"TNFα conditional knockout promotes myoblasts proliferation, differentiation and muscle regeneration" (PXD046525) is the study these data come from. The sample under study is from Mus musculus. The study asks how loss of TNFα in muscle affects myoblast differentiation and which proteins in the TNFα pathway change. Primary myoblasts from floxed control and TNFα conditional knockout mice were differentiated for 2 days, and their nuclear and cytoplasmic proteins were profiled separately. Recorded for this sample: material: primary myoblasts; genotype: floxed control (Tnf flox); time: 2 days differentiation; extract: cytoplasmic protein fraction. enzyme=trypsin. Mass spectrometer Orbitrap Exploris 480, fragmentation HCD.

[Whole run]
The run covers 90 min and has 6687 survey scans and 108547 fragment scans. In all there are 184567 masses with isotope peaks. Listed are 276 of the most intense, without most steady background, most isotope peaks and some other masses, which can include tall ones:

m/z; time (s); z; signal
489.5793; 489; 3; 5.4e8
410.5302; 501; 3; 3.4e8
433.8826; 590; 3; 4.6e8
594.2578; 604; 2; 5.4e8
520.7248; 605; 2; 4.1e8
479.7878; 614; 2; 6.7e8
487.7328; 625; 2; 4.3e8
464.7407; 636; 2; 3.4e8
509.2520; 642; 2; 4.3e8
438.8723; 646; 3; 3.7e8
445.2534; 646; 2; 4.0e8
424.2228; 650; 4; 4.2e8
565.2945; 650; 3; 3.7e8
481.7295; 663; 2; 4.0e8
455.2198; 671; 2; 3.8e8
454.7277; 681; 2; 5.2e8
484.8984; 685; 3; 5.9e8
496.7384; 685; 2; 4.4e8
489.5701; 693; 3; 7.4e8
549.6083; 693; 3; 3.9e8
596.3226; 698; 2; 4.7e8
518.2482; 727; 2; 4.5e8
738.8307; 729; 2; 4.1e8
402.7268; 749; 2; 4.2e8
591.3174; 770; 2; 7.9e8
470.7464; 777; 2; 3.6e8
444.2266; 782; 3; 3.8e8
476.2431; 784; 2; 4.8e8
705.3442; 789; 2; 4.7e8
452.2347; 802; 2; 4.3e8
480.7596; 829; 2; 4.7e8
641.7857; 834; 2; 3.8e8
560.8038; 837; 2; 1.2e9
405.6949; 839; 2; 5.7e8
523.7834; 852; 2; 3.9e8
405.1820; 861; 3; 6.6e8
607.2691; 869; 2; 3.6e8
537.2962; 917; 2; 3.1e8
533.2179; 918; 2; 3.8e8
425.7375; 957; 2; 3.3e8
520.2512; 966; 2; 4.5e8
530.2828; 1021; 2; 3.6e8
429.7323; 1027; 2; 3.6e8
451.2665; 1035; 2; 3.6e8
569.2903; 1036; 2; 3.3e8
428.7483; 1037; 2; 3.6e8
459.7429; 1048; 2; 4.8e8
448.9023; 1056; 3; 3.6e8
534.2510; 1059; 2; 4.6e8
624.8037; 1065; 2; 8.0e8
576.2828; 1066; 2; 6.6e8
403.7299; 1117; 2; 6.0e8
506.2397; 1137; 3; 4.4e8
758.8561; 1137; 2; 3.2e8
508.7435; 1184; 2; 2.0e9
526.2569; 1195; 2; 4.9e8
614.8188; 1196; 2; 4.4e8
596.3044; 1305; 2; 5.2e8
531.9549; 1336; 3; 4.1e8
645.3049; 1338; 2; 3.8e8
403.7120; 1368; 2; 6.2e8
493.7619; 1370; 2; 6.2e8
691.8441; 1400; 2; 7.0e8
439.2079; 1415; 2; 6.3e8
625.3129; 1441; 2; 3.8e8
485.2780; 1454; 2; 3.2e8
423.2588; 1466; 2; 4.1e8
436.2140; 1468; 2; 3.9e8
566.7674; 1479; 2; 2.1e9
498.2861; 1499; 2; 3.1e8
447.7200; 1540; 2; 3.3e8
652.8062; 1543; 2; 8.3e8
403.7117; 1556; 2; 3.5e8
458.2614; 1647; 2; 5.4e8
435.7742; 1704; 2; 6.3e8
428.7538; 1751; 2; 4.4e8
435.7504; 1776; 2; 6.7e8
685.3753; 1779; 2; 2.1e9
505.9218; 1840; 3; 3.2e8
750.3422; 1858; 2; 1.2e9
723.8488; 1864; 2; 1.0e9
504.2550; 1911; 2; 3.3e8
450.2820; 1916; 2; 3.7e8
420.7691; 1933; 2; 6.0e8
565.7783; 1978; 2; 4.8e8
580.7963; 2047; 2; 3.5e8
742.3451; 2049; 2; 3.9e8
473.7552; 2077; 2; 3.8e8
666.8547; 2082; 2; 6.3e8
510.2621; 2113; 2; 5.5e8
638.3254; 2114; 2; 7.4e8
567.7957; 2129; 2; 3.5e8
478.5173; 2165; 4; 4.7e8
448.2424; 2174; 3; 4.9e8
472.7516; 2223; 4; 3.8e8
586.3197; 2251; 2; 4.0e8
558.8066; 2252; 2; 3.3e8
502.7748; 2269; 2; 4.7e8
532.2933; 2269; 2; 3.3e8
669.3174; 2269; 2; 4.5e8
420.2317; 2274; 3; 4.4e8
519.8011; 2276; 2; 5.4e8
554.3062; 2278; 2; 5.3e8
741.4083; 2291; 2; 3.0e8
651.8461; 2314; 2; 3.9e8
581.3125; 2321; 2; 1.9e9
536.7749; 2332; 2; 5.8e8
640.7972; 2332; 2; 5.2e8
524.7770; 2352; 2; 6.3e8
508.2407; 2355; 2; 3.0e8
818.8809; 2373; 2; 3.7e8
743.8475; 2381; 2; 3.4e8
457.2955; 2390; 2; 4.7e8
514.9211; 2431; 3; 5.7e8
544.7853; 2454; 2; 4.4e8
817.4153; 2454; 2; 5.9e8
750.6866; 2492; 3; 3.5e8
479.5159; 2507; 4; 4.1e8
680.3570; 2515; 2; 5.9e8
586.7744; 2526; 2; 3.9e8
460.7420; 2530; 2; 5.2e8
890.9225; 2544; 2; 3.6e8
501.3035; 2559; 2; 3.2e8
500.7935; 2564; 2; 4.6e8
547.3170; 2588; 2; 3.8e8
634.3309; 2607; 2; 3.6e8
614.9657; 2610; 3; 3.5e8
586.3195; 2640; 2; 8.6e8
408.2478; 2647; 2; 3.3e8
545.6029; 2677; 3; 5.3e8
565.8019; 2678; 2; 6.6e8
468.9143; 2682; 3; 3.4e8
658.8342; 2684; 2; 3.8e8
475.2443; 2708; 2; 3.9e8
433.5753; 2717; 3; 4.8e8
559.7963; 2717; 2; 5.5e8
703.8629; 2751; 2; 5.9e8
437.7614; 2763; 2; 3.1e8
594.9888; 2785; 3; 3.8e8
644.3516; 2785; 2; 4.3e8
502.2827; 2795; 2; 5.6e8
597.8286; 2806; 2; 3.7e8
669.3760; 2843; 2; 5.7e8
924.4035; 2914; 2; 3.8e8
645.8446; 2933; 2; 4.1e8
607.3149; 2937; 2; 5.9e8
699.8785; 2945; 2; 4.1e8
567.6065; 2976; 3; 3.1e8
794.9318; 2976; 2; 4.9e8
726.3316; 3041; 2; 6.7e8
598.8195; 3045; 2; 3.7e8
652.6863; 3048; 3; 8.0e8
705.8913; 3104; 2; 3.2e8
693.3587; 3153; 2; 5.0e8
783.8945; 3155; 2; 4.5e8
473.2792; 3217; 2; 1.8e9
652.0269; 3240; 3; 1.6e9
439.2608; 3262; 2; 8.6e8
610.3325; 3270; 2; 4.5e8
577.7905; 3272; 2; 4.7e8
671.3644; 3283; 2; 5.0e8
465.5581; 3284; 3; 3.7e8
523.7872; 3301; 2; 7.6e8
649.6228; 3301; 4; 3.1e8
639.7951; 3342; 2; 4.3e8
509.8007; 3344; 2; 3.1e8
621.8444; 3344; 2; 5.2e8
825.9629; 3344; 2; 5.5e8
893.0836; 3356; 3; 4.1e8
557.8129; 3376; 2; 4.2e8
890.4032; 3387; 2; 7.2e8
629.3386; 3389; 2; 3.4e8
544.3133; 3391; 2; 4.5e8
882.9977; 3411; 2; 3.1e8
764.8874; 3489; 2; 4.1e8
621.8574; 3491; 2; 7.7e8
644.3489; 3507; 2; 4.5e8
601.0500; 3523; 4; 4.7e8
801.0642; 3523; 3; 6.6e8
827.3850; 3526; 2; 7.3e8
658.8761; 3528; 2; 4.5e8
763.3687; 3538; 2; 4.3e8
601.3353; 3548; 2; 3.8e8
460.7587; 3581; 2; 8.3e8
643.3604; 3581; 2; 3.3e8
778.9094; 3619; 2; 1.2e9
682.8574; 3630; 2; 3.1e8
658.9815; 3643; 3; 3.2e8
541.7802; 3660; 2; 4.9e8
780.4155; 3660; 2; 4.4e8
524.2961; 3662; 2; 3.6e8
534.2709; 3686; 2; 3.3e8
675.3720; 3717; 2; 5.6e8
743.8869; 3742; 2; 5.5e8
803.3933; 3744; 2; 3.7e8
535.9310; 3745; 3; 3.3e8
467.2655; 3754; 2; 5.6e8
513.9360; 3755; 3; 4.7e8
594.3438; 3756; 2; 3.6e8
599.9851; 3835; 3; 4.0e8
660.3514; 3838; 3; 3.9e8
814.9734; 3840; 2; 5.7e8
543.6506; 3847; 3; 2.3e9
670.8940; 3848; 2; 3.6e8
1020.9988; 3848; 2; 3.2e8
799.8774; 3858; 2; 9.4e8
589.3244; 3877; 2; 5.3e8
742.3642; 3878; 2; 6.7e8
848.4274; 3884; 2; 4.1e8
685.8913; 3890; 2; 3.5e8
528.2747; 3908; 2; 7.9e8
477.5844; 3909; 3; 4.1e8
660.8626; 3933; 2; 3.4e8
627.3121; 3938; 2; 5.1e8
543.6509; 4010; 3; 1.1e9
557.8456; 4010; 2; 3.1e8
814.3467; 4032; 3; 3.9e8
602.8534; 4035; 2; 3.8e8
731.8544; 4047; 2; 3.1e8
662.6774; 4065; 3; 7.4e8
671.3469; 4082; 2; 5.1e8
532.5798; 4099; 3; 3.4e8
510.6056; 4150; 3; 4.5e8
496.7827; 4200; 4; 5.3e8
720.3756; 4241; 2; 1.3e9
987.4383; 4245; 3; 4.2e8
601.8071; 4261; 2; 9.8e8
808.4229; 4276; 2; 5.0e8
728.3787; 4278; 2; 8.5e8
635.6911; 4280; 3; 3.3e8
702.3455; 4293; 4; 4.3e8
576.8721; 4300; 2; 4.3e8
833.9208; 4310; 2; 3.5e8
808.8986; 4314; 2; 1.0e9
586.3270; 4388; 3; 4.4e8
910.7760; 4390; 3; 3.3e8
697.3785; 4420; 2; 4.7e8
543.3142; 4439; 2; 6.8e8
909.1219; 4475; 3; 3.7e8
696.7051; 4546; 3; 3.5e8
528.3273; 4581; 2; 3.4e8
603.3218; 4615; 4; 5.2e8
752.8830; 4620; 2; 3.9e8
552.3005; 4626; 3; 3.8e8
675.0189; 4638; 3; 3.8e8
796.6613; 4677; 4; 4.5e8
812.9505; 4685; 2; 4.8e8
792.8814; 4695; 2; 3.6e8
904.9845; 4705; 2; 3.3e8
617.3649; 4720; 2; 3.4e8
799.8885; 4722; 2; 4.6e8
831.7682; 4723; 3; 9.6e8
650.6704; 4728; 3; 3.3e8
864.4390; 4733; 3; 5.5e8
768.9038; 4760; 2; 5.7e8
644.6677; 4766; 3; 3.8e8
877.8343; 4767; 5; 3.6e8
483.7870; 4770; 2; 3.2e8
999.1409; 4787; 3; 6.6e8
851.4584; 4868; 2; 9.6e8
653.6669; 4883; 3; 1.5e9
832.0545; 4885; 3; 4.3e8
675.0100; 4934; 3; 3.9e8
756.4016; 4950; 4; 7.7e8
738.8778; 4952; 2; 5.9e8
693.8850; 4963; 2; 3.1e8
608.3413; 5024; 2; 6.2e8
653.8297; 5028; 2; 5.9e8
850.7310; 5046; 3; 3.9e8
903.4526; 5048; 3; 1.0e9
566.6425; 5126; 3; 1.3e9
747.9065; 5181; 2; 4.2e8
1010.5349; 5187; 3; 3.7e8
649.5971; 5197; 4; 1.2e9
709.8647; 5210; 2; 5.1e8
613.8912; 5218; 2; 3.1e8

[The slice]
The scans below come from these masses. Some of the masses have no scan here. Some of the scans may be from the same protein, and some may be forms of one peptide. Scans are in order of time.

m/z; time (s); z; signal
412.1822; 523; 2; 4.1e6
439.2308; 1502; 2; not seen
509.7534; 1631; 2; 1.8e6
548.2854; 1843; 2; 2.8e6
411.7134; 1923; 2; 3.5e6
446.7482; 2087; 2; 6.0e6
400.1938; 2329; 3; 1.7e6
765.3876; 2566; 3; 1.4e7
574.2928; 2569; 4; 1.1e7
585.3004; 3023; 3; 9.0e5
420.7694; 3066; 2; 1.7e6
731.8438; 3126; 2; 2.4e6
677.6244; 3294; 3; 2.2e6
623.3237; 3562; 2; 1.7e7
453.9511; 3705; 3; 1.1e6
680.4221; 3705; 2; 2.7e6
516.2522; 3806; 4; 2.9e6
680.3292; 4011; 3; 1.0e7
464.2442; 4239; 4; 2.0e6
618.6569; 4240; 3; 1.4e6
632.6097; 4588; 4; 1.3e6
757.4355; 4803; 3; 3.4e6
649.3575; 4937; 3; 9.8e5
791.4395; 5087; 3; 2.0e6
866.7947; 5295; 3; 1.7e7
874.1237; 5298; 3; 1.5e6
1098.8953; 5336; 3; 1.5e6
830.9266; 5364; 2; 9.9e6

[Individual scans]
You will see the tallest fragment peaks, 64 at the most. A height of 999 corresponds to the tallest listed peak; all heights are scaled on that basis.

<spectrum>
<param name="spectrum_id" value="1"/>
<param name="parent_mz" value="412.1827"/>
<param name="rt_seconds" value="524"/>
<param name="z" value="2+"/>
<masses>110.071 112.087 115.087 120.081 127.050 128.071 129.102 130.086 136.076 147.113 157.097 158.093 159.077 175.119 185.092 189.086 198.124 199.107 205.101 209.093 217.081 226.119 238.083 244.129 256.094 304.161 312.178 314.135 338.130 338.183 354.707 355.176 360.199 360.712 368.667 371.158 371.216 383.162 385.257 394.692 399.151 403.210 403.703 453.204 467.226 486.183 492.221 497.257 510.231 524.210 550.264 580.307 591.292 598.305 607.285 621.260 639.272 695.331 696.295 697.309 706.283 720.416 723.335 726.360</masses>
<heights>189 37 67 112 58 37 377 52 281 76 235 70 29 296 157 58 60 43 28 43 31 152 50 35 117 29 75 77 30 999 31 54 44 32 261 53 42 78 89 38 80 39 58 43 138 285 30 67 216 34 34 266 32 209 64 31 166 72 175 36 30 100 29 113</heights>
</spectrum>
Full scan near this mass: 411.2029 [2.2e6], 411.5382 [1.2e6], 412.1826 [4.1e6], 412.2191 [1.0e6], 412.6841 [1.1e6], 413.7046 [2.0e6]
Putative peptide: SEGPDYR (prob. 99%)
Explained peaks:
imm R-NH3: 112.087
imm Y: 136.076
y1-NH3: 158.093
y1: 175.119
a2: 189.086
b2: 217.081
b3-H2O: 256.094
y2: 338.183
y6²⁺: 368.667
b4: 371.158
internal EGPD: 399.151
y3: 453.204
b5: 486.183
y4: 550.264
y5: 607.285

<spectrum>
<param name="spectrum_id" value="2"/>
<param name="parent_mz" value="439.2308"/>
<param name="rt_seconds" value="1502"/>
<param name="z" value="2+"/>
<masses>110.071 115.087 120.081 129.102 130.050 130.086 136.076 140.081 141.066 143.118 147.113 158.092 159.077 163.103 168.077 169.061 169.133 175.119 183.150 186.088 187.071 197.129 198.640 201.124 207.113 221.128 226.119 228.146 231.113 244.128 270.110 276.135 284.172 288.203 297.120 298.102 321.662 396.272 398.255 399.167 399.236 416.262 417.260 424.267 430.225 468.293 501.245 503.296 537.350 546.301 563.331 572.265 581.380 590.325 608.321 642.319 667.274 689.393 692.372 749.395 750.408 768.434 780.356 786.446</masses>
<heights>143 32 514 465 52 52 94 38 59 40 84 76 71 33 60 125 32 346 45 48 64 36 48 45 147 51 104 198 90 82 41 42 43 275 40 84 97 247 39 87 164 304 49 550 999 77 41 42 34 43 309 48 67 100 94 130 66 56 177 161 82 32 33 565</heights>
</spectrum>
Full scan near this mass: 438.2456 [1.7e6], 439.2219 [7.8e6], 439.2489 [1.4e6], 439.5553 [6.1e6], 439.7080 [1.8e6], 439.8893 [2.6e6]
Putative peptide: QGEFQLR (prob. 99%)
Explained peaks:
imm F: 120.081
a2: 158.092
internal GE-CO: 159.077
b2-H2O: 168.077
b2-NH3: 169.061
y1: 175.119
b2: 186.088
internal GE: 187.071
internal FQ: 276.135
y2: 288.203
b3-H2O: 297.120
b3-NH3: 298.102
y3-NH3: 399.236
y3: 416.262
precursor-H2O²⁺: 430.225
y4-NH3: 546.301
y4: 563.331
y5: 692.372
y6: 749.395

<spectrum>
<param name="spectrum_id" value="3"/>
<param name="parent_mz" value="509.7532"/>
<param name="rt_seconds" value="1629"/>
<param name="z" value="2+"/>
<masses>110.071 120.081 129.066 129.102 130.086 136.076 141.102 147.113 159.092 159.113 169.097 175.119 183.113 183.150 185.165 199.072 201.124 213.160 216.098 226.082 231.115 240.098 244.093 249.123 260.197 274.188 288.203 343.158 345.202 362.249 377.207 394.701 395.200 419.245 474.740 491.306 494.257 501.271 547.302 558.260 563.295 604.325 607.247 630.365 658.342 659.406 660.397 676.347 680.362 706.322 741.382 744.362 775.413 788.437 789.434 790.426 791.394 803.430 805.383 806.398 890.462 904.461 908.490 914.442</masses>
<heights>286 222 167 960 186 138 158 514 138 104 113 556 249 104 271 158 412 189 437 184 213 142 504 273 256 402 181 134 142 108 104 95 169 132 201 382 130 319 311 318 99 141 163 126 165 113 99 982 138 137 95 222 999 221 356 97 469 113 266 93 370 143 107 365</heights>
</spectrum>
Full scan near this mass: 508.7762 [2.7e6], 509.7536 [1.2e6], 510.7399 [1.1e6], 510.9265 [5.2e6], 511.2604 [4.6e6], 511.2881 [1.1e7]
Putative peptide: NEVEQMIR (prob. 99%)
Explained peaks:
y1: 175.119
a2: 216.098
b2-H2O: 226.082
b2: 244.093
y2: 288.203
b3: 343.158
y3: 419.245
y4: 547.302
y5-H2O: 658.342
y5: 676.347
y6: 775.413
y7: 904.461

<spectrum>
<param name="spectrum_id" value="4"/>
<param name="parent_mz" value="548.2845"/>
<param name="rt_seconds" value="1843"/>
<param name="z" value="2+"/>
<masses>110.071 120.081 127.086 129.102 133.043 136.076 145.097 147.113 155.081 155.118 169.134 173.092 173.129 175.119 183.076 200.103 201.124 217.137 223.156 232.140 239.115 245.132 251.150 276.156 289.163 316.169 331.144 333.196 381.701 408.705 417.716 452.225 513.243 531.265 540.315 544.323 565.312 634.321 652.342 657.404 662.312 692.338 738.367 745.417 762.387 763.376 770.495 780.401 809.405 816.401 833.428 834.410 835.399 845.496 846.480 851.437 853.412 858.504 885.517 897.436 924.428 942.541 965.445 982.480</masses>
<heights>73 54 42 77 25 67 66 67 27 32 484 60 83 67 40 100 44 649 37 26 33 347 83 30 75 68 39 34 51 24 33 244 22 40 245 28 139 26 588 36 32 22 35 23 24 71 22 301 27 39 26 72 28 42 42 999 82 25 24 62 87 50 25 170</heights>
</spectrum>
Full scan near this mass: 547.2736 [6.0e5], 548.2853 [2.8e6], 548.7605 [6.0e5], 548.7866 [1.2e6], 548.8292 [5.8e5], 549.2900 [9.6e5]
Putative peptide: LMAQSIYGGR (prob. 99%)
Explained peaks:
imm Y: 136.076
internal SI-CO: 173.129
y1: 175.119
internal AQ: 200.103
internal SI: 201.124
a2: 217.137
y2: 232.140
b2: 245.132
y3: 289.163
b3: 316.169
internal MAQ: 331.144
y7-H2O²⁺: 381.701
y4: 452.225
b5: 531.265
y5: 565.312
y6: 652.342
y7-H2O: 762.387
y7-NH3: 763.376
y7: 780.401
y8-H2O: 833.428
y8-NH3: 834.410
y8: 851.437
y9-NH3: 965.445
y9: 982.480

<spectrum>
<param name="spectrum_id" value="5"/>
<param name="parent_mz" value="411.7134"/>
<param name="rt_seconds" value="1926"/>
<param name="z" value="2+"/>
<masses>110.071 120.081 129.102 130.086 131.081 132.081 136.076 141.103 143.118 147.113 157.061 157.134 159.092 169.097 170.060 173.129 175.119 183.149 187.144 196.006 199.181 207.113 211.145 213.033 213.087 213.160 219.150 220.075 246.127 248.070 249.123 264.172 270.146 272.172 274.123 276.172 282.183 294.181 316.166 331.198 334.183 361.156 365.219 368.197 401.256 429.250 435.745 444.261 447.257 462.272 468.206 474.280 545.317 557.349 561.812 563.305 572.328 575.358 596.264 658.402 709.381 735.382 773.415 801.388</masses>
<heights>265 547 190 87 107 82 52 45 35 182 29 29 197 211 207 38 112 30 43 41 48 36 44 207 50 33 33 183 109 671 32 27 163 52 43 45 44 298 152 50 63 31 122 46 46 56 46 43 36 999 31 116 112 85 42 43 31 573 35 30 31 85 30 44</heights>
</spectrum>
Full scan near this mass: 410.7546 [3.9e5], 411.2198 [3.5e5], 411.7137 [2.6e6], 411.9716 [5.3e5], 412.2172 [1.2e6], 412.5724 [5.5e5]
Putative peptide: SC(cam)LPAFK (prob. 99%)
Explained peaks:
imm F: 120.081
y1-H2O: 129.102
y1-NH3: 130.086
internal PA-CO: 141.103
y1: 147.113
internal PA: 169.097
internal LP-CO: 183.149
internal LP: 211.145
a2: 220.075
internal C(cam)L-CO: 246.127
b2: 248.070
internal C(cam)L: 274.123
y2-H2O: 276.172
internal LPA: 282.183
y2: 294.181
internal PAF: 316.166
b3: 361.156
y3: 365.219
y6²⁺: 368.197
internal LPAF: 429.250
y4-H2O: 444.261
y4: 462.272
y5: 575.358
y6: 735.382

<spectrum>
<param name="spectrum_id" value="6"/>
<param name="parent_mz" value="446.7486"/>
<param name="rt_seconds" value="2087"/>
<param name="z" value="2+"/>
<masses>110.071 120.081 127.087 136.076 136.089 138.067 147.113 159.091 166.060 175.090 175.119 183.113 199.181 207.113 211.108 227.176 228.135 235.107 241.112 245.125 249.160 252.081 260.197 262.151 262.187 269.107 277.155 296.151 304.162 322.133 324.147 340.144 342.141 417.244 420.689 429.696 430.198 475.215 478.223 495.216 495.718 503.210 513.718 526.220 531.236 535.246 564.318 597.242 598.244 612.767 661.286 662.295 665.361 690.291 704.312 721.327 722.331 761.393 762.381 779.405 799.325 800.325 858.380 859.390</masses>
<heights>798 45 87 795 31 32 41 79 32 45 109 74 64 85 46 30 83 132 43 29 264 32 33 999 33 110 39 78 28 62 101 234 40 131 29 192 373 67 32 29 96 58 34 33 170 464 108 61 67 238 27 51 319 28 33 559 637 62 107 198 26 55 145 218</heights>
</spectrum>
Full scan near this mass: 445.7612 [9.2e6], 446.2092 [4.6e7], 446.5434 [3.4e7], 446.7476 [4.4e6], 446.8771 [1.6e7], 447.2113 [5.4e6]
Putative peptide: LNTFLER (prob. 90%)
Explained peaks:
imm F: 120.081
y1: 175.119
b2-NH3: 211.108
b2: 228.135
y2: 304.162
y3: 417.244
y4: 564.318
y5: 665.361
y6-H2O: 761.393
y6-NH3: 762.381
y6: 779.405

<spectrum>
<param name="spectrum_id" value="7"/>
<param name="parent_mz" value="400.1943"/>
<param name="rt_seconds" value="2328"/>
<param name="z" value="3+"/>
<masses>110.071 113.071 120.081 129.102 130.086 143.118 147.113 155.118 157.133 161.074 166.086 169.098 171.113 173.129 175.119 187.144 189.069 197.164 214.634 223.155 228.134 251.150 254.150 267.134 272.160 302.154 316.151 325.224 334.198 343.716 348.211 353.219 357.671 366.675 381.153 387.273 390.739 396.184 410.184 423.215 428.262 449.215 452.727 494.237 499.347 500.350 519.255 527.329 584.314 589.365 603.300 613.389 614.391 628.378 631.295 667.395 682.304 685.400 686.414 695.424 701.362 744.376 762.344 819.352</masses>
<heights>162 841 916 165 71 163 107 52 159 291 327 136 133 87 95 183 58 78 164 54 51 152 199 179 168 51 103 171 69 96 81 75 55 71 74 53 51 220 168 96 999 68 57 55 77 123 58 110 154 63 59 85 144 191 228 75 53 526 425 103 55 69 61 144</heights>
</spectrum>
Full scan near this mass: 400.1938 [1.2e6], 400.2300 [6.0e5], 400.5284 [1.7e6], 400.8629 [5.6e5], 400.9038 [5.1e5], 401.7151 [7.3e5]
Putative peptide: GMLHQDHITF (prob. 75%)
Explained peaks:
imm H: 110.071
imm F: 120.081
a2: 161.074
y1: 166.086
b2: 189.069
y2: 267.134
b3: 302.154
internal HQD: 381.153
b7²⁺: 410.184
y7²⁺: 449.215
internal LHQD: 494.237
b6: 682.304
b7: 819.352

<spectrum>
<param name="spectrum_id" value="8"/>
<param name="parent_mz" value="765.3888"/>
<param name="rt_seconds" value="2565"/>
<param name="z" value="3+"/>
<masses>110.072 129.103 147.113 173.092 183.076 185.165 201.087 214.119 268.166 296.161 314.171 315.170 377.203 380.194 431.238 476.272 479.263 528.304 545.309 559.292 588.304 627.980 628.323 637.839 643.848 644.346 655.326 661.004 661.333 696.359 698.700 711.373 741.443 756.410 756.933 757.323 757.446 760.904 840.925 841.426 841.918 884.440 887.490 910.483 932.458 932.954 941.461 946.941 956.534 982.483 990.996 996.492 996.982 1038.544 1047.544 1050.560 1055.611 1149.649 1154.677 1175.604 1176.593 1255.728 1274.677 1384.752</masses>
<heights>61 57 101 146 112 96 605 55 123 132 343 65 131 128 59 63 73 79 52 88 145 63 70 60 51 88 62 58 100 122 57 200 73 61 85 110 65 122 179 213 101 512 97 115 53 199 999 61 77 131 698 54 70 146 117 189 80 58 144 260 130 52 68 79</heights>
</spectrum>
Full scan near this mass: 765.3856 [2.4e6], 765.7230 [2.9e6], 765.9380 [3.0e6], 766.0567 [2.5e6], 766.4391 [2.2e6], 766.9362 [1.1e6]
Putative peptide: EAIVNSC(cam)VFVHQTLHQANAR (prob. 99%)
Explained peaks:
imm H: 110.072
a2: 173.092
b2-H2O: 183.076
b2: 201.087
internal VN: 214.119
b3-H2O: 296.161
b3: 314.171
y4: 431.238
y5: 559.292
y10²⁺: 588.304
y11²⁺: 637.839
y17³⁺: 661.004
y17³⁺ iso1: 661.333
y6: 696.359
y12²⁺: 711.373
b7-NH3: 757.323
y13²⁺: 760.904
y14²⁺: 840.925
y14²⁺ iso1: 841.426
y15²⁺: 884.440
y8: 910.483
b16²⁺: 932.458
y16-NH3²⁺: 932.954
y16²⁺: 941.461
y17-NH3²⁺: 982.483
y17²⁺: 990.996
y9: 1038.544
y18²⁺: 1047.544
y10: 1175.604
y11: 1274.677
Probably co-isolated: RQPVFISQVVTEK/2 at m/z 765.94, with y1 147.113, y3 377.203, y4 476.272, b6 741.443, b8 956.534, y10 1149.649, b10 1154.677, b12 1384.752

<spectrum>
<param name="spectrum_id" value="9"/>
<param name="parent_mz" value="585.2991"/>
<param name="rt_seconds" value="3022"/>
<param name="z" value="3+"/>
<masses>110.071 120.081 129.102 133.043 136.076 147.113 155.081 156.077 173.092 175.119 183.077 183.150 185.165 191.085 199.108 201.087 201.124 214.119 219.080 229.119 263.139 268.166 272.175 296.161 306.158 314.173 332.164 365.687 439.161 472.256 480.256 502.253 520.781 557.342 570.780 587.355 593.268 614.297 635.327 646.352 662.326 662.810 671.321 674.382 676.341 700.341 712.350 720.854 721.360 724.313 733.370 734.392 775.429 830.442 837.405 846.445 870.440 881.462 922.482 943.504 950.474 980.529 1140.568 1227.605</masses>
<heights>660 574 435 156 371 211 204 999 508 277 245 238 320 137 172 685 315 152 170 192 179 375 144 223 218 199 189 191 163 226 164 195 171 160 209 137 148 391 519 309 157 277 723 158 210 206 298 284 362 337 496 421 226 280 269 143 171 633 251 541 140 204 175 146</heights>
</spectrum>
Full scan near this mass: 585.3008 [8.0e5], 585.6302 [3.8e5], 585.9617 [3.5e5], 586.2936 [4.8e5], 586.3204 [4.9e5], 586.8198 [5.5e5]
Compared with scan 8, the neutral mass is about 540.27 Da lighter. Recurring here: that scan's b2 and b3. Moved by the same mass, divided by the ion's charge: scan 8's y10 to 635.327 (y5 here), y11 to 734.392 (y6 here), y14²⁺ to 570.780 (y9²⁺ here), y15²⁺ to 614.297 (y10²⁺ here), y16²⁺ to 671.321 (y11²⁺ here).
Putative peptide: EAIVNSC(cam)VFVHQTLH (prob. 90%)
Explained peaks:
imm H: 110.071
imm F: 120.081
imm C(cam): 133.043
y1: 156.077
a2: 173.092
b2-H2O: 183.077
b2: 201.087
internal VN: 214.119
b3-H2O: 296.161
b3: 314.173
y4-H2O: 480.256
y9²⁺: 570.780
y10²⁺: 614.297
y5: 635.327
y11-NH3²⁺: 662.810
y11²⁺: 671.321
y12-NH3²⁺: 712.350
y12²⁺: 720.854
y12²⁺ iso1: 721.360
y6: 734.392
y7: 881.462
y8: 980.529
y9: 1140.568
y10: 1227.605

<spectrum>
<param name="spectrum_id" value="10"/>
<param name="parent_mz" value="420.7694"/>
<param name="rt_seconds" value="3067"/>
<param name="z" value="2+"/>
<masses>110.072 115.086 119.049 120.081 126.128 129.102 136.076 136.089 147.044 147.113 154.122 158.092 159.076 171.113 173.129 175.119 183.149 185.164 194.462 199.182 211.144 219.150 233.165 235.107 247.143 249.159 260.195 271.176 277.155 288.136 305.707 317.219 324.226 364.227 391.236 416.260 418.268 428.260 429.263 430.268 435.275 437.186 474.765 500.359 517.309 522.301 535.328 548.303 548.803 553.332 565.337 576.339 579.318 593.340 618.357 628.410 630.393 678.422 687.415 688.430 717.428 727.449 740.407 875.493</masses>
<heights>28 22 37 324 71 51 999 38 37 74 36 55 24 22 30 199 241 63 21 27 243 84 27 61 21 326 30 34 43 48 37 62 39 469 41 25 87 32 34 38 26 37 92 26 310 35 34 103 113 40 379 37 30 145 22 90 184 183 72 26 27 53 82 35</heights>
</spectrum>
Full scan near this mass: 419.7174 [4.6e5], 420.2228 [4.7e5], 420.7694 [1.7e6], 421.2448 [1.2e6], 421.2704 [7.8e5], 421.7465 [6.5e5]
Putative peptide: LPLTQLR (prob. 99%)
Explained peaks:
y1-NH3: 158.092
y1: 175.119
a2: 183.149
b2: 211.144
y2-NH3: 271.176
b3: 324.226
y6²⁺: 364.227
y3: 416.260
y4: 517.309
b5-H2O: 535.328
b5: 553.332
y5: 630.393
y6: 727.449

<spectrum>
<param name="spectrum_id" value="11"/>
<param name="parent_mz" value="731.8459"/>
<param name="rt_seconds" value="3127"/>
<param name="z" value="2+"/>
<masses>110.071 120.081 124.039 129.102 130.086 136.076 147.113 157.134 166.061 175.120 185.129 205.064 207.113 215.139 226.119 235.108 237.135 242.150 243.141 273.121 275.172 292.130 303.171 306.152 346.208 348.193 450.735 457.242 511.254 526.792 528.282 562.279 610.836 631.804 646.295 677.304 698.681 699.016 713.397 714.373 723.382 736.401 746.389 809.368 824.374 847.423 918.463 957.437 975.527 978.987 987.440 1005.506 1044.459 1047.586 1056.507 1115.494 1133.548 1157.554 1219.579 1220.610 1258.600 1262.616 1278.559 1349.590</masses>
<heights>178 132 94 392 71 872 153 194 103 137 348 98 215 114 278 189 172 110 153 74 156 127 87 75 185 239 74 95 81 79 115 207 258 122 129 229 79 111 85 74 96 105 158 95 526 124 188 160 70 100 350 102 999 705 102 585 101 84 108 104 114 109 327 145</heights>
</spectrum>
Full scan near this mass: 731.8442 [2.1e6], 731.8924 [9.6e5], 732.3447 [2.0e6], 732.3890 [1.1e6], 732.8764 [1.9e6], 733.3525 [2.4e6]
Putative peptide: IAYAGYFDQQMR (prob. 99%)
Explained peaks:
imm F: 120.081
imm Y: 136.076
a2: 157.134
y1: 175.120
b2: 185.129
internal AY-CO: 207.113
internal AY: 235.108
internal YAG: 292.130
b3: 348.193
y4: 562.279
y5: 677.304
y6: 824.374
y7: 987.440
y8: 1044.459
y9: 1115.494
y10: 1278.559
y11: 1349.590

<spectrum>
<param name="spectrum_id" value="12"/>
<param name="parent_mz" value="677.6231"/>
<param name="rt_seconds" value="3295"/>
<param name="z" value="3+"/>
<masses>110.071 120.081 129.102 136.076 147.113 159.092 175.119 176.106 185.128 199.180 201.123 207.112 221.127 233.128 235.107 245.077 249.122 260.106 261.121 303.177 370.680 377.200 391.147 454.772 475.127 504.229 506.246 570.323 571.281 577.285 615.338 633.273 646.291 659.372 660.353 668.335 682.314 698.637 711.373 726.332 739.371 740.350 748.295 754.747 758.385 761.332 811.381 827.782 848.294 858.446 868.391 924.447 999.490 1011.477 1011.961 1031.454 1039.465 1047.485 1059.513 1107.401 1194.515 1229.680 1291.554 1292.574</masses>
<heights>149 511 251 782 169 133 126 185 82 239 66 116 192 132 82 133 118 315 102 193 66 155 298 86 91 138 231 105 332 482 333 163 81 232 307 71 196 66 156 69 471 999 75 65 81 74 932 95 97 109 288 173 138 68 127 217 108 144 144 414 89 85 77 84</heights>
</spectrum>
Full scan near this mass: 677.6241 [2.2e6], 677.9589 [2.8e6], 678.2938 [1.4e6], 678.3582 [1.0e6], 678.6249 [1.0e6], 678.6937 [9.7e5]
Putative peptide: MQMLEDEDDLAYAETEK (prob. 99%)
Explained peaks:
y1-H2O: 129.102
imm Y: 136.076
y1: 147.113
internal LA: 185.128
internal AY-CO: 207.112
internal AY: 235.107
internal ED: 245.077
b2: 260.106
y6²⁺: 370.680
y3: 377.200
b3: 391.147
internal DEDD: 475.127
b4: 504.229
y4: 506.246
y5: 577.285
b5: 633.273
y6: 740.350
b6: 748.295
y7: 811.381
b9: 1107.401

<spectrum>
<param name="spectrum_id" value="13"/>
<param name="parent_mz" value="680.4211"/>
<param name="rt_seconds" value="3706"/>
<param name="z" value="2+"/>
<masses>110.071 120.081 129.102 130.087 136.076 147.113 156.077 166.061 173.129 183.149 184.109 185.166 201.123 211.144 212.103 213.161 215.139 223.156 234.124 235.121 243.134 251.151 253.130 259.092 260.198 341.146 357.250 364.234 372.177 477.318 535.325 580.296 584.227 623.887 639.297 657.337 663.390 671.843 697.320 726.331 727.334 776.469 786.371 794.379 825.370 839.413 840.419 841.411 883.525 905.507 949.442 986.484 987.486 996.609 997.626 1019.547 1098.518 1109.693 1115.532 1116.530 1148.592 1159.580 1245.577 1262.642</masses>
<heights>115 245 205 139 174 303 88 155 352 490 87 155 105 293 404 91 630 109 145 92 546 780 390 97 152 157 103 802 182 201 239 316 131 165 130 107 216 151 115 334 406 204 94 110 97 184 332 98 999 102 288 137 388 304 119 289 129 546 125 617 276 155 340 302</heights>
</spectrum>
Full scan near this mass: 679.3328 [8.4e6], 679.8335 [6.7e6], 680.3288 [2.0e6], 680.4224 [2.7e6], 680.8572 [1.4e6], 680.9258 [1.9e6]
Putative peptide: LHLIPQTLSPLK (prob. 99%)
Explained peaks:
imm H: 110.071
y1-H2O: 129.102
y1-NH3: 130.087
y1: 147.113
a2: 223.156
b2: 251.151
y2: 260.198
y3: 357.250
b3: 364.234
b4: 477.318
y8: 883.525
y9: 996.609
y10: 1109.693

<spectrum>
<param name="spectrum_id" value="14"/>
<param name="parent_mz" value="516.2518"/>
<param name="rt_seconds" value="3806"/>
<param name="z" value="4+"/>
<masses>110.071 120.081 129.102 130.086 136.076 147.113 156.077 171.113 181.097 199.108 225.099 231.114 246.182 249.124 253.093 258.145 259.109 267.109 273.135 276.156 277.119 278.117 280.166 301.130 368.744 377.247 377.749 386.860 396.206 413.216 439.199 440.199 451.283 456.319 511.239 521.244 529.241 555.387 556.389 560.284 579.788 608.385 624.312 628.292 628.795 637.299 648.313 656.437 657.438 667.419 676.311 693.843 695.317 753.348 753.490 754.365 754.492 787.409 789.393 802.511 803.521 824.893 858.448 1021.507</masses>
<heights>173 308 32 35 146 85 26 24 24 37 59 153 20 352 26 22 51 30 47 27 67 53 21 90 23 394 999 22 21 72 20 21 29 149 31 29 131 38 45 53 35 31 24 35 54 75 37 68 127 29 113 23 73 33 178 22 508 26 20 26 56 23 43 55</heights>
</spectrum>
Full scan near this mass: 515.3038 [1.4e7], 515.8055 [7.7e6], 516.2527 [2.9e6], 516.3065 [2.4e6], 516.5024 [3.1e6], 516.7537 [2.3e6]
Putative peptide: HYLDFIN(deam)HYANLFHEK (prob. 99%)
Explained peaks:
imm H: 110.071
imm F: 120.081
y1-H2O: 129.102
y1-NH3: 130.086
imm Y: 136.076
y1: 147.113
y2-H2O: 258.145
a2: 273.135
y2: 276.156
b2: 301.130
y9³⁺: 386.860
b3-H2O: 396.206
y3: 413.216
b8²⁺: 521.244
b4: 529.241
y4: 560.284
y9²⁺: 579.788
y10-H2O²⁺: 628.292
y10-NH3²⁺: 628.795
y10²⁺: 637.299
a5: 648.313
b5: 676.311
y11²⁺: 693.843
b11²⁺: 695.317
y6: 787.409
b6: 789.393
y13²⁺: 824.893
y7: 858.448
y8: 1021.507

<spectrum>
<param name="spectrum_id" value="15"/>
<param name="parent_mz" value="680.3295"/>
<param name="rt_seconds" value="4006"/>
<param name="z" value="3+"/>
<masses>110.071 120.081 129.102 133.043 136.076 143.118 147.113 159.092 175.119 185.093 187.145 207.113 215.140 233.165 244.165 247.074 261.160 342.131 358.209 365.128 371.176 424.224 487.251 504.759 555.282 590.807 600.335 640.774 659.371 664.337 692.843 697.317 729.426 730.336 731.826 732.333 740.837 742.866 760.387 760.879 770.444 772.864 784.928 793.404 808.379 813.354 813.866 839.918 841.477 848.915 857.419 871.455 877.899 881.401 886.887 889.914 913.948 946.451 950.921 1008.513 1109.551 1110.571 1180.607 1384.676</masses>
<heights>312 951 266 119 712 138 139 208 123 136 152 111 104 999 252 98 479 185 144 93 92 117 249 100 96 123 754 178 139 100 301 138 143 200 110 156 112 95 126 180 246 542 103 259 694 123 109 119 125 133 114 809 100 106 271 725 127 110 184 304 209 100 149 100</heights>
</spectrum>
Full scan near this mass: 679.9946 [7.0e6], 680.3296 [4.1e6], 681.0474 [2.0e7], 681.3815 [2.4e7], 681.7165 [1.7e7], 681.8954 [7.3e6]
Putative peptide: FLYAC(cam)GFATHPDEELLR (prob. 99%)
Explained peaks:
imm H: 110.071
imm F: 120.081
imm C(cam): 133.043
imm Y: 136.076
y1: 175.119
a2: 233.165
b2: 261.160
internal PDE: 342.131
internal C(cam)GF: 365.128
b3: 424.224
y8²⁺: 504.759
y9²⁺: 555.282
y10²⁺: 590.807
y5: 659.371
y11²⁺: 664.337
y12²⁺: 692.843
y13²⁺: 772.864
y14²⁺: 808.379
y7: 871.455
y15-NH3²⁺: 881.401
y15²⁺: 889.914
y16²⁺: 946.451
y8: 1008.513
y9: 1109.551
y10: 1180.607
y12: 1384.676

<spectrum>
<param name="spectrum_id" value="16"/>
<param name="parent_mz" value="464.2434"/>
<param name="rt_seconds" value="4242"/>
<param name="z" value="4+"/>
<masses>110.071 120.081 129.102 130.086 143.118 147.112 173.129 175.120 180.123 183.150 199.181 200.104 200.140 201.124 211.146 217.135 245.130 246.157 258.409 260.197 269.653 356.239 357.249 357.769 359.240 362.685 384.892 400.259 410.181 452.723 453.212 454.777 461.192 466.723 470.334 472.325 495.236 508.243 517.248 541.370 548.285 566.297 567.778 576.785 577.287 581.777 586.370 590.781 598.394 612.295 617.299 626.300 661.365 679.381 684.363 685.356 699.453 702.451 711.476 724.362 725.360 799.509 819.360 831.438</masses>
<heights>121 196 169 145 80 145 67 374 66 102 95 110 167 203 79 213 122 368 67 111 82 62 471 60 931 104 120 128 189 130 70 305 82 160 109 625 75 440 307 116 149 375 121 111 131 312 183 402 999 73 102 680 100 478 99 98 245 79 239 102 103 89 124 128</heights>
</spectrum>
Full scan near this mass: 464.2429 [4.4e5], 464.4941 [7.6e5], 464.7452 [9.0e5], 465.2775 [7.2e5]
Putative peptide: GMLHQDHITFAMLLAR (prob. 99%)
Explained peaks:
imm H: 110.071
imm F: 120.081
y1: 175.120
y3²⁺: 180.123
internal ML-CO: 217.135
internal ML: 245.130
y2: 246.157
y3: 359.240
b7²⁺: 410.181
b8²⁺: 466.723
y4: 472.325
b9-H2O²⁺: 508.243
b9²⁺: 517.248
b10-H2O²⁺: 581.777
b10²⁺: 590.781
b11-H2O²⁺: 617.299
b11²⁺: 626.300
b7: 819.360

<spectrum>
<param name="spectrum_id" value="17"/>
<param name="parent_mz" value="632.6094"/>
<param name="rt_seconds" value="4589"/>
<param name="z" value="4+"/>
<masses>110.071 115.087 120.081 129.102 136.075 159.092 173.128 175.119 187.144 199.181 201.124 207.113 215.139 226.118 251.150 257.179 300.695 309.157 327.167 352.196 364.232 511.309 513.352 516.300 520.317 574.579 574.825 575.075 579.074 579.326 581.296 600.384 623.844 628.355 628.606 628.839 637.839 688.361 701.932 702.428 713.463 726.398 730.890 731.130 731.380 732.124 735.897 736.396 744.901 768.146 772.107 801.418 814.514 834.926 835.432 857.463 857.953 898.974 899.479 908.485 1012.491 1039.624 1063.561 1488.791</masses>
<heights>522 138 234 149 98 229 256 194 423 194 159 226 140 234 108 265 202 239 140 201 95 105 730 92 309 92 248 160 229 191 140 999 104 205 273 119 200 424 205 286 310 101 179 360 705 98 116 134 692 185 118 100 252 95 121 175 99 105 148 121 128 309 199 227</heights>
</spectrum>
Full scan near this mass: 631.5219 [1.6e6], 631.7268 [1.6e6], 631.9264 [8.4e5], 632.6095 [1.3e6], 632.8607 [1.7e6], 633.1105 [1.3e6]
Putative peptide: TLHTTASNWLHLIPQTLSPLKR (prob. 99%)
Explained peaks:
imm H: 110.071
imm W: 159.092
internal LS-CO: 173.128
y1: 175.119
a2: 187.144
internal LS: 201.124
b2: 215.139
internal PQ: 226.118
internal LH: 251.150
y4²⁺: 257.179
y5²⁺: 300.695
internal PQT-H2O: 309.157
internal PQT: 327.167
b3: 352.196
internal LHL: 364.232
y9-H2O²⁺: 511.309
y4: 513.352
y9²⁺: 520.317
y20⁴⁺: 579.074
y20⁴⁺ iso1: 579.326
y5: 600.384
precursor-NH3⁴⁺: 628.355
precursor-NH3⁴⁺ iso1: 628.606
b12²⁺: 688.361
y12²⁺: 701.932
y12²⁺ iso1: 702.428
y6: 713.463
b13-H2O²⁺: 735.897
b13-NH3²⁺: 736.396
b13²⁺: 744.901
y7: 814.514
b15²⁺: 857.463
b16-H2O²⁺: 898.974
b16-NH3²⁺: 899.479
b9: 1012.491
y9: 1039.624
b13: 1488.791

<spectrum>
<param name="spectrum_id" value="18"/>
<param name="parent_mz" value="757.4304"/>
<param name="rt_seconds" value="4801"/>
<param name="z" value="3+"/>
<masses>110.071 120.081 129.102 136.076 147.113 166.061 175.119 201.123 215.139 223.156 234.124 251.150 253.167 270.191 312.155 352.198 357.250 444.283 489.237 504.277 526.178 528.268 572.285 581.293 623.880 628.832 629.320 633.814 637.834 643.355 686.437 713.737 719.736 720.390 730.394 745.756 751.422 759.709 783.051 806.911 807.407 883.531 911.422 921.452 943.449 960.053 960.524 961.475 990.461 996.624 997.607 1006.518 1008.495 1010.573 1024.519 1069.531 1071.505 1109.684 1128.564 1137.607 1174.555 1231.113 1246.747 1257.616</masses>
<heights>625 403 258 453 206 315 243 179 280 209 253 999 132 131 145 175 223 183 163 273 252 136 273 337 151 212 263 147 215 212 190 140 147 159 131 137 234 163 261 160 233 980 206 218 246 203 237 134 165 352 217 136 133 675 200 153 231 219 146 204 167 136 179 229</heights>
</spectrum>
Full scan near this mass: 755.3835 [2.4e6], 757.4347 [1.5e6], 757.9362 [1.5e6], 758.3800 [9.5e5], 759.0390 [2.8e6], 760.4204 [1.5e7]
Compared with scan 13, the neutral mass is about 910.44 Da heavier. Recurring here: scan 13's b2, y1, y3, y8 and y10.
Putative peptide: LHTTASNWLHLIPQTLSPLK (prob. 99%)
Explained peaks:
imm H: 110.071
y1-H2O: 129.102
y1: 147.113
internal LS: 201.123
internal TL: 215.139
a2: 223.156
b2: 251.150
b3: 352.198
y3: 357.250
y4: 444.283
b10-H2O²⁺: 572.285
b10²⁺: 581.293
y11²⁺: 623.880
b11-H2O²⁺: 628.832
b11-NH3²⁺: 629.320
b11²⁺: 637.834
y19³⁺: 719.736
precursor-H2O³⁺: 751.422
y8: 883.531
y17²⁺: 960.053
b9-H2O: 1006.518
y18²⁺: 1010.573
b9: 1024.519
y10: 1109.684
y11: 1246.747

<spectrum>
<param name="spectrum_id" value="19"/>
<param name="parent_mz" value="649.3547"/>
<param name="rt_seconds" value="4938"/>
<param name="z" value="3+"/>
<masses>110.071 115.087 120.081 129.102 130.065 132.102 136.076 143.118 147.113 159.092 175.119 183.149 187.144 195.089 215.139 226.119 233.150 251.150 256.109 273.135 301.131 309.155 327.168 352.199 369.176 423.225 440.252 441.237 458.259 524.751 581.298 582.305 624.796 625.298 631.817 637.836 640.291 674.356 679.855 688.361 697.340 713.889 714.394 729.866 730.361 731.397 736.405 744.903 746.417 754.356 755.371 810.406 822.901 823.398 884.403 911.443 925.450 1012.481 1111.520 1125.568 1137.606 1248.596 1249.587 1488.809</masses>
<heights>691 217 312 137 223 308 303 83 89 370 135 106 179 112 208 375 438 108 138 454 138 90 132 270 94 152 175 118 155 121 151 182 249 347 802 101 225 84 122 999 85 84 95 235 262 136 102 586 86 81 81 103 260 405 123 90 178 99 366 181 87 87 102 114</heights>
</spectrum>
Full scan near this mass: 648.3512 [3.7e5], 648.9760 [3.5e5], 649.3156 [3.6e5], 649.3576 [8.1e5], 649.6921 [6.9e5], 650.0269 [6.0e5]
Compared with scan 17, the neutral mass is about 581.37 Da lighter. Shared peaks include scan 17's b2, b3, b9, b12²⁺, b13 and b13²⁺. Shifted by that mass: scan 17's y6 to 132.102 (y1 here), y7 to 233.150 (y2 here), y9 to 458.259 (y4 here).
Putative peptide: TLHTTASNWLHLIPQTL (prob. 99%)
Explained peaks:
imm H: 110.071
y1: 132.102
imm W: 159.092
a2: 187.144
b2: 215.139
internal PQ: 226.119
y2: 233.150
internal LH: 251.150
internal NW-CO: 273.135
internal NW: 301.131
internal PQT-H2O: 309.155
internal PQT: 327.168
b3: 352.199
y4-H2O: 440.252
y4-NH3: 441.237
y4: 458.259
b11²⁺: 631.817
b12-NH3²⁺: 679.855
b12²⁺: 688.361
b13²⁺: 744.903
b9: 1012.481
b10: 1125.568
b13: 1488.809

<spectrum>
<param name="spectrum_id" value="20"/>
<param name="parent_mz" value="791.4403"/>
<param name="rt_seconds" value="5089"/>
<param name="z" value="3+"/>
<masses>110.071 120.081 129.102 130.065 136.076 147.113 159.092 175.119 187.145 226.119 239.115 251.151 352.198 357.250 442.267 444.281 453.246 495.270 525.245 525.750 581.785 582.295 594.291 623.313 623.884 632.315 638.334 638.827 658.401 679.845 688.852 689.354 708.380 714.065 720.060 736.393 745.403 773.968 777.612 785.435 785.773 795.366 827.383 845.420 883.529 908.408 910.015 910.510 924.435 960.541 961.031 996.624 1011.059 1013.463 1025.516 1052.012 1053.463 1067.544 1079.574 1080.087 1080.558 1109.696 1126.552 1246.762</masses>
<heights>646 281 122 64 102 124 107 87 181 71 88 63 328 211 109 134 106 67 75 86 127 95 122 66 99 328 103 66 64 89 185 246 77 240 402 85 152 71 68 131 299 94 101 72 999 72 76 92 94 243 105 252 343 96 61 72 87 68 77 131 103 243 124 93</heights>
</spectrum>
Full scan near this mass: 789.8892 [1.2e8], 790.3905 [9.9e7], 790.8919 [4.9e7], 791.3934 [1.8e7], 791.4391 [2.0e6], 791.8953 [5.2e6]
Relative to scan 18, the neutral mass is about 102.03 Da heavier. Shared peaks include that scan's y1, y3, y4, y8, y10, y11 and y11²⁺. Shifted by that mass, divided by the ion's charge: scan 18's b9 to 1126.552 (b10 here), b10²⁺ to 632.315 (b11²⁺ here), b11²⁺ to 688.852 (b12²⁺ here), y17²⁺ to 1011.059 (y18²⁺ here).
Putative peptide: TLHTTASN(deam)WLHLIPQTLSPLK (prob. 95%)
Explained peaks:
imm H: 110.071
y1-H2O: 129.102
y1: 147.113
imm W: 159.092
a2: 187.145
internal PQ: 226.119
internal HT: 239.115
internal LH: 251.151
b3: 352.198
y3: 357.250
y8²⁺: 442.267
y4: 444.281
b4: 453.246
b11-H2O²⁺: 623.313
y11²⁺: 623.884
b11²⁺: 632.315
y6: 658.401
b12-H2O²⁺: 679.845
b12²⁺: 688.852
b12²⁺ iso1: 689.354
y19³⁺: 720.060
b13-H2O²⁺: 736.393
b13²⁺: 745.403
precursor-H2O³⁺: 785.435
precursor-NH3³⁺: 785.773
b8: 827.383
y8: 883.529
y16²⁺: 910.015
y16²⁺ iso1: 910.510
y17²⁺: 960.541
y9: 996.624
y18²⁺: 1011.059
b9: 1013.463
y19²⁺: 1079.574
y10: 1109.696
b10: 1126.552
y11: 1246.762

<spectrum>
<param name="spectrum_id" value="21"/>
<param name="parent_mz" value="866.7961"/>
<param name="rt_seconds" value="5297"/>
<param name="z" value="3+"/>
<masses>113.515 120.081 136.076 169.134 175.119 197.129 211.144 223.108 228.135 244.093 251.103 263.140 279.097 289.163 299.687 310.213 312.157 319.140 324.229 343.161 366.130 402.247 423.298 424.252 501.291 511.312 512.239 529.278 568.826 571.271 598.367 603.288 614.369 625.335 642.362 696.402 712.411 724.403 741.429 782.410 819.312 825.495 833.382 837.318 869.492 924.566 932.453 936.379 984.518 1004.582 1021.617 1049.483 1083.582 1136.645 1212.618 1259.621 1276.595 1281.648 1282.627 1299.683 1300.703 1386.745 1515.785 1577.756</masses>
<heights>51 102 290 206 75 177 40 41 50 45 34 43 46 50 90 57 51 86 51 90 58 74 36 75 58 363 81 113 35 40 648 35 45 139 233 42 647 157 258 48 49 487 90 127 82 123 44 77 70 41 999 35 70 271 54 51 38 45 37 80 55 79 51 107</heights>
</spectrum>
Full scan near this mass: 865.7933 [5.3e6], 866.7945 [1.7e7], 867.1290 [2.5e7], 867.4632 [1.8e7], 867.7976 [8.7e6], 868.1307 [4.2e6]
Putative peptide: FGNPLLVQDVESYDPVLNPVLNR (prob. 99%)
Explained peaks:
imm F: 120.081
imm Y: 136.076
internal PV-CO: 169.134
y1: 175.119
internal PV: 197.129
internal PL: 211.144
internal SY-CO: 223.108
internal VQ: 228.135
internal QD: 244.093
internal SY: 251.103
internal YD: 279.097
y2: 289.163
y5²⁺: 299.687
internal PVL: 310.213
internal DPV: 312.157
b3: 319.140
internal PLL: 324.229
internal VQD: 343.161
internal SYD: 366.130
y3: 402.247
internal PLLV: 423.298
y9²⁺: 511.312
b5: 529.278
y10²⁺: 568.826
y5: 598.367
a6: 614.369
b6-NH3: 625.335
b6: 642.362
y6: 712.411
b7-NH3: 724.403
b7: 741.429
y7: 825.495
b8: 869.492
y8: 924.566
b9: 984.518
y9-NH3: 1004.582
y9: 1021.617
b10: 1083.582
y10: 1136.645
b11: 1212.618
b12-H2O: 1281.648
b12-NH3: 1282.627
precursor²⁺: 1299.683
y12: 1386.745
y13: 1515.785
b14: 1577.756

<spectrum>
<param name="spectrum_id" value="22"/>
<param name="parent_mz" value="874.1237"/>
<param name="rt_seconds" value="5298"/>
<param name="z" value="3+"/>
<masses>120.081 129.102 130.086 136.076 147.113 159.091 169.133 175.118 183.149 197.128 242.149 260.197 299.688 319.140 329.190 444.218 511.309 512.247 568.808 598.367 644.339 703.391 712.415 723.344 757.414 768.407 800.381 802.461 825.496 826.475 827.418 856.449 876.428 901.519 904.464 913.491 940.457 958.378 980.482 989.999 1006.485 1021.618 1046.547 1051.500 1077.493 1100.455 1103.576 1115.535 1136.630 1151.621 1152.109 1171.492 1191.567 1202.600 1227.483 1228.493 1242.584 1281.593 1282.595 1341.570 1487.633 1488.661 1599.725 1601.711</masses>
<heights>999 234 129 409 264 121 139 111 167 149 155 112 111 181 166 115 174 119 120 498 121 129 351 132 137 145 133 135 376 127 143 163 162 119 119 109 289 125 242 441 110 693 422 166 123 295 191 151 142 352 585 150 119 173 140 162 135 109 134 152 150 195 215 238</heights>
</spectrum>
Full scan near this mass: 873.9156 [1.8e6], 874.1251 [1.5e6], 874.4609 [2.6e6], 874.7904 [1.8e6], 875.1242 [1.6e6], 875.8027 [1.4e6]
Against scan 21, the neutral mass is about 21.98 Da heavier. Shared peaks include scan 21's y1, y5, y5²⁺, y6, y7, y9, y9²⁺ and y10. Moved by the same mass: scan 21's b14 to 1599.725.
Putative peptide: FGNPLLVQDVESYDPVLNPVLNR with a sodium ion in place of a proton (+21.982 Da); the site is not settled (prob. 90%)
Explained peaks:
imm F: 120.081
imm Y: 136.076
internal PV-CO: 169.133
y1: 175.118
internal PV: 197.128
y5²⁺: 299.688
b3: 319.140
y9²⁺: 511.309
b5-NH3: 512.247
y5: 598.367
y6: 712.415
y7: 825.496
y15²⁺: 876.428
y16²⁺: 940.457
y17²⁺: 989.999
y9: 1021.618
y18²⁺: 1046.547
y10: 1136.630
y20²⁺: 1151.621
b14: 1599.725

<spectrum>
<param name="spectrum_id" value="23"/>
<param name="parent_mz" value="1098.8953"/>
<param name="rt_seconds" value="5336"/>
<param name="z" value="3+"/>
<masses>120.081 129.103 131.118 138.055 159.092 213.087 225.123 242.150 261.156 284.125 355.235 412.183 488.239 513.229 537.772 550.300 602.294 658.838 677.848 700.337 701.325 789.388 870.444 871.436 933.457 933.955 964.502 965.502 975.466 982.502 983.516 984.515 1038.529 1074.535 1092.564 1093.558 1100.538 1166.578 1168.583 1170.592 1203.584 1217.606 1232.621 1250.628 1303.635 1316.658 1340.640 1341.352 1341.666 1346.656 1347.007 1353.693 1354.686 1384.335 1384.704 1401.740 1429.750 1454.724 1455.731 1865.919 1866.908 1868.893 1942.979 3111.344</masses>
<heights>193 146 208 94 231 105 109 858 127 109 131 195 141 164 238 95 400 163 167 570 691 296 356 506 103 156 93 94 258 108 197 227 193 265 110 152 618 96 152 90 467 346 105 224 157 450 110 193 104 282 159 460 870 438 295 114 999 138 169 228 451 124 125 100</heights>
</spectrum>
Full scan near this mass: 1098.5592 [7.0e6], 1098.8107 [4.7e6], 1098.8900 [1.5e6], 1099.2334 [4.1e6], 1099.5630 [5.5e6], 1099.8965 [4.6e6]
Putative peptide: REEFVQWVELLPDAQTPSWLGLPNNAER (prob. 90%)
Explained peaks:
imm F: 120.081
imm W: 159.092
internal PDA: 284.125
internal PDAQ: 412.183
b7²⁺: 488.239
internal PDAQT: 513.229
b8²⁺: 537.772
b9²⁺: 602.294
b10²⁺: 658.838
y6: 700.337
b6: 789.388
y8: 870.444
y17²⁺: 933.457
y17²⁺ iso1: 933.955
y9-H2O: 965.502
b7: 975.466
y9: 983.516
y9 iso1: 984.515
b8: 1074.535
b9: 1203.584
b21-H2O²⁺: 1232.621
b10: 1316.658
y12: 1353.693
b11: 1429.750
y13: 1454.724
y13 iso1: 1455.731
y17: 1865.919
y17 iso1: 1866.908

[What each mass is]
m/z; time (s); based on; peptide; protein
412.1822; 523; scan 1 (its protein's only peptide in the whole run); SEGPDYR; Plekha5 (rests on one peptide)
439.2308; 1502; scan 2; QGEFQLR; Dync1h1
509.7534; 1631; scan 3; NEVEQMIR; Dync1h1
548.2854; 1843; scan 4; LMAQSIYGGR; Dync1h1
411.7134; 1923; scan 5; SC(cam)LPAFK; Dync1h1
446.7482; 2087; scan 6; LNTFLER; Dync1h1
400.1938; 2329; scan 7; GMLHQDHITF (uncertain); Dync1h1, if the peptide is right
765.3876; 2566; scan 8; EAIVNSC(cam)VFVHQTLHQANAR; Dync1h1
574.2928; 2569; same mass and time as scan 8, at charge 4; EAIVNSC(cam)VFVHQTLHQANAR; Dync1h1
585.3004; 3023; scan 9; EAIVNSC(cam)VFVHQTLH; Dync1h1
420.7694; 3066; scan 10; LPLTQLR; Dync1h1
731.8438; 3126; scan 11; IAYAGYFDQQMR; Dync1h1
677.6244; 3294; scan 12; MQMLEDEDDLAYAETEK; Dync1h1
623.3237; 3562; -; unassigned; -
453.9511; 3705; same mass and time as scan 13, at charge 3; LHLIPQTLSPLK; Dync1h1
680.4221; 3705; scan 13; LHLIPQTLSPLK; Dync1h1
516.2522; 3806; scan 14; HYLDFIN(deam)HYANLFHEK; Dync1h1
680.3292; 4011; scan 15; FLYAC(cam)GFATHPDEELLR; Mttp
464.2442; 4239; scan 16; GMLHQDHITFAMLLAR; Dync1h1
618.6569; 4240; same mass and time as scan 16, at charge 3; GMLHQDHITFAMLLAR; Dync1h1
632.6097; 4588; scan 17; TLHTTASNWLHLIPQTLSPLKR; Dync1h1
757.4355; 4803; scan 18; LHTTASNWLHLIPQTLSPLK; Dync1h1
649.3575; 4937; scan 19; TLHTTASNWLHLIPQTL; Dync1h1
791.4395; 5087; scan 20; TLHTTASN(deam)WLHLIPQTLSPLK; Dync1h1
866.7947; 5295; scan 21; FGNPLLVQDVESYDPVLNPVLNR; Dync1h1
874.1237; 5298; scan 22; FGNPLLVQDVESYDPVLNPVLNR, carrying a sodium ion in place of a proton (+21.982 Da) at an undetermined site; Dync1h1
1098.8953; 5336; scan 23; REEFVQWVELLPDAQTPSWLGLPNNAER; Dync1h1
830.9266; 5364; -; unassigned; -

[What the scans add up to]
- Scans 2, 3, 4, 5, 6, 8, 9, 10, 11, 12, 13, 14, 16, 17, 18, 19, 20, 21, 22 and 23: 19 peptides of Cytoplasmic dynein 1 heavy chain 1 (Dync1h1, Q9JHU4). These scans cover residues 3139-3158, 3173-3188, 3429-3436, 3512-3523, 3627-3649, 3733-3739, 3872-3887, 3937-3943, 4244-4253, 4263-4269, 4300-4327, 4344-4360, 4377-4398 and 4583-4589 of its 4644 residues. Scan 7 may belong here too.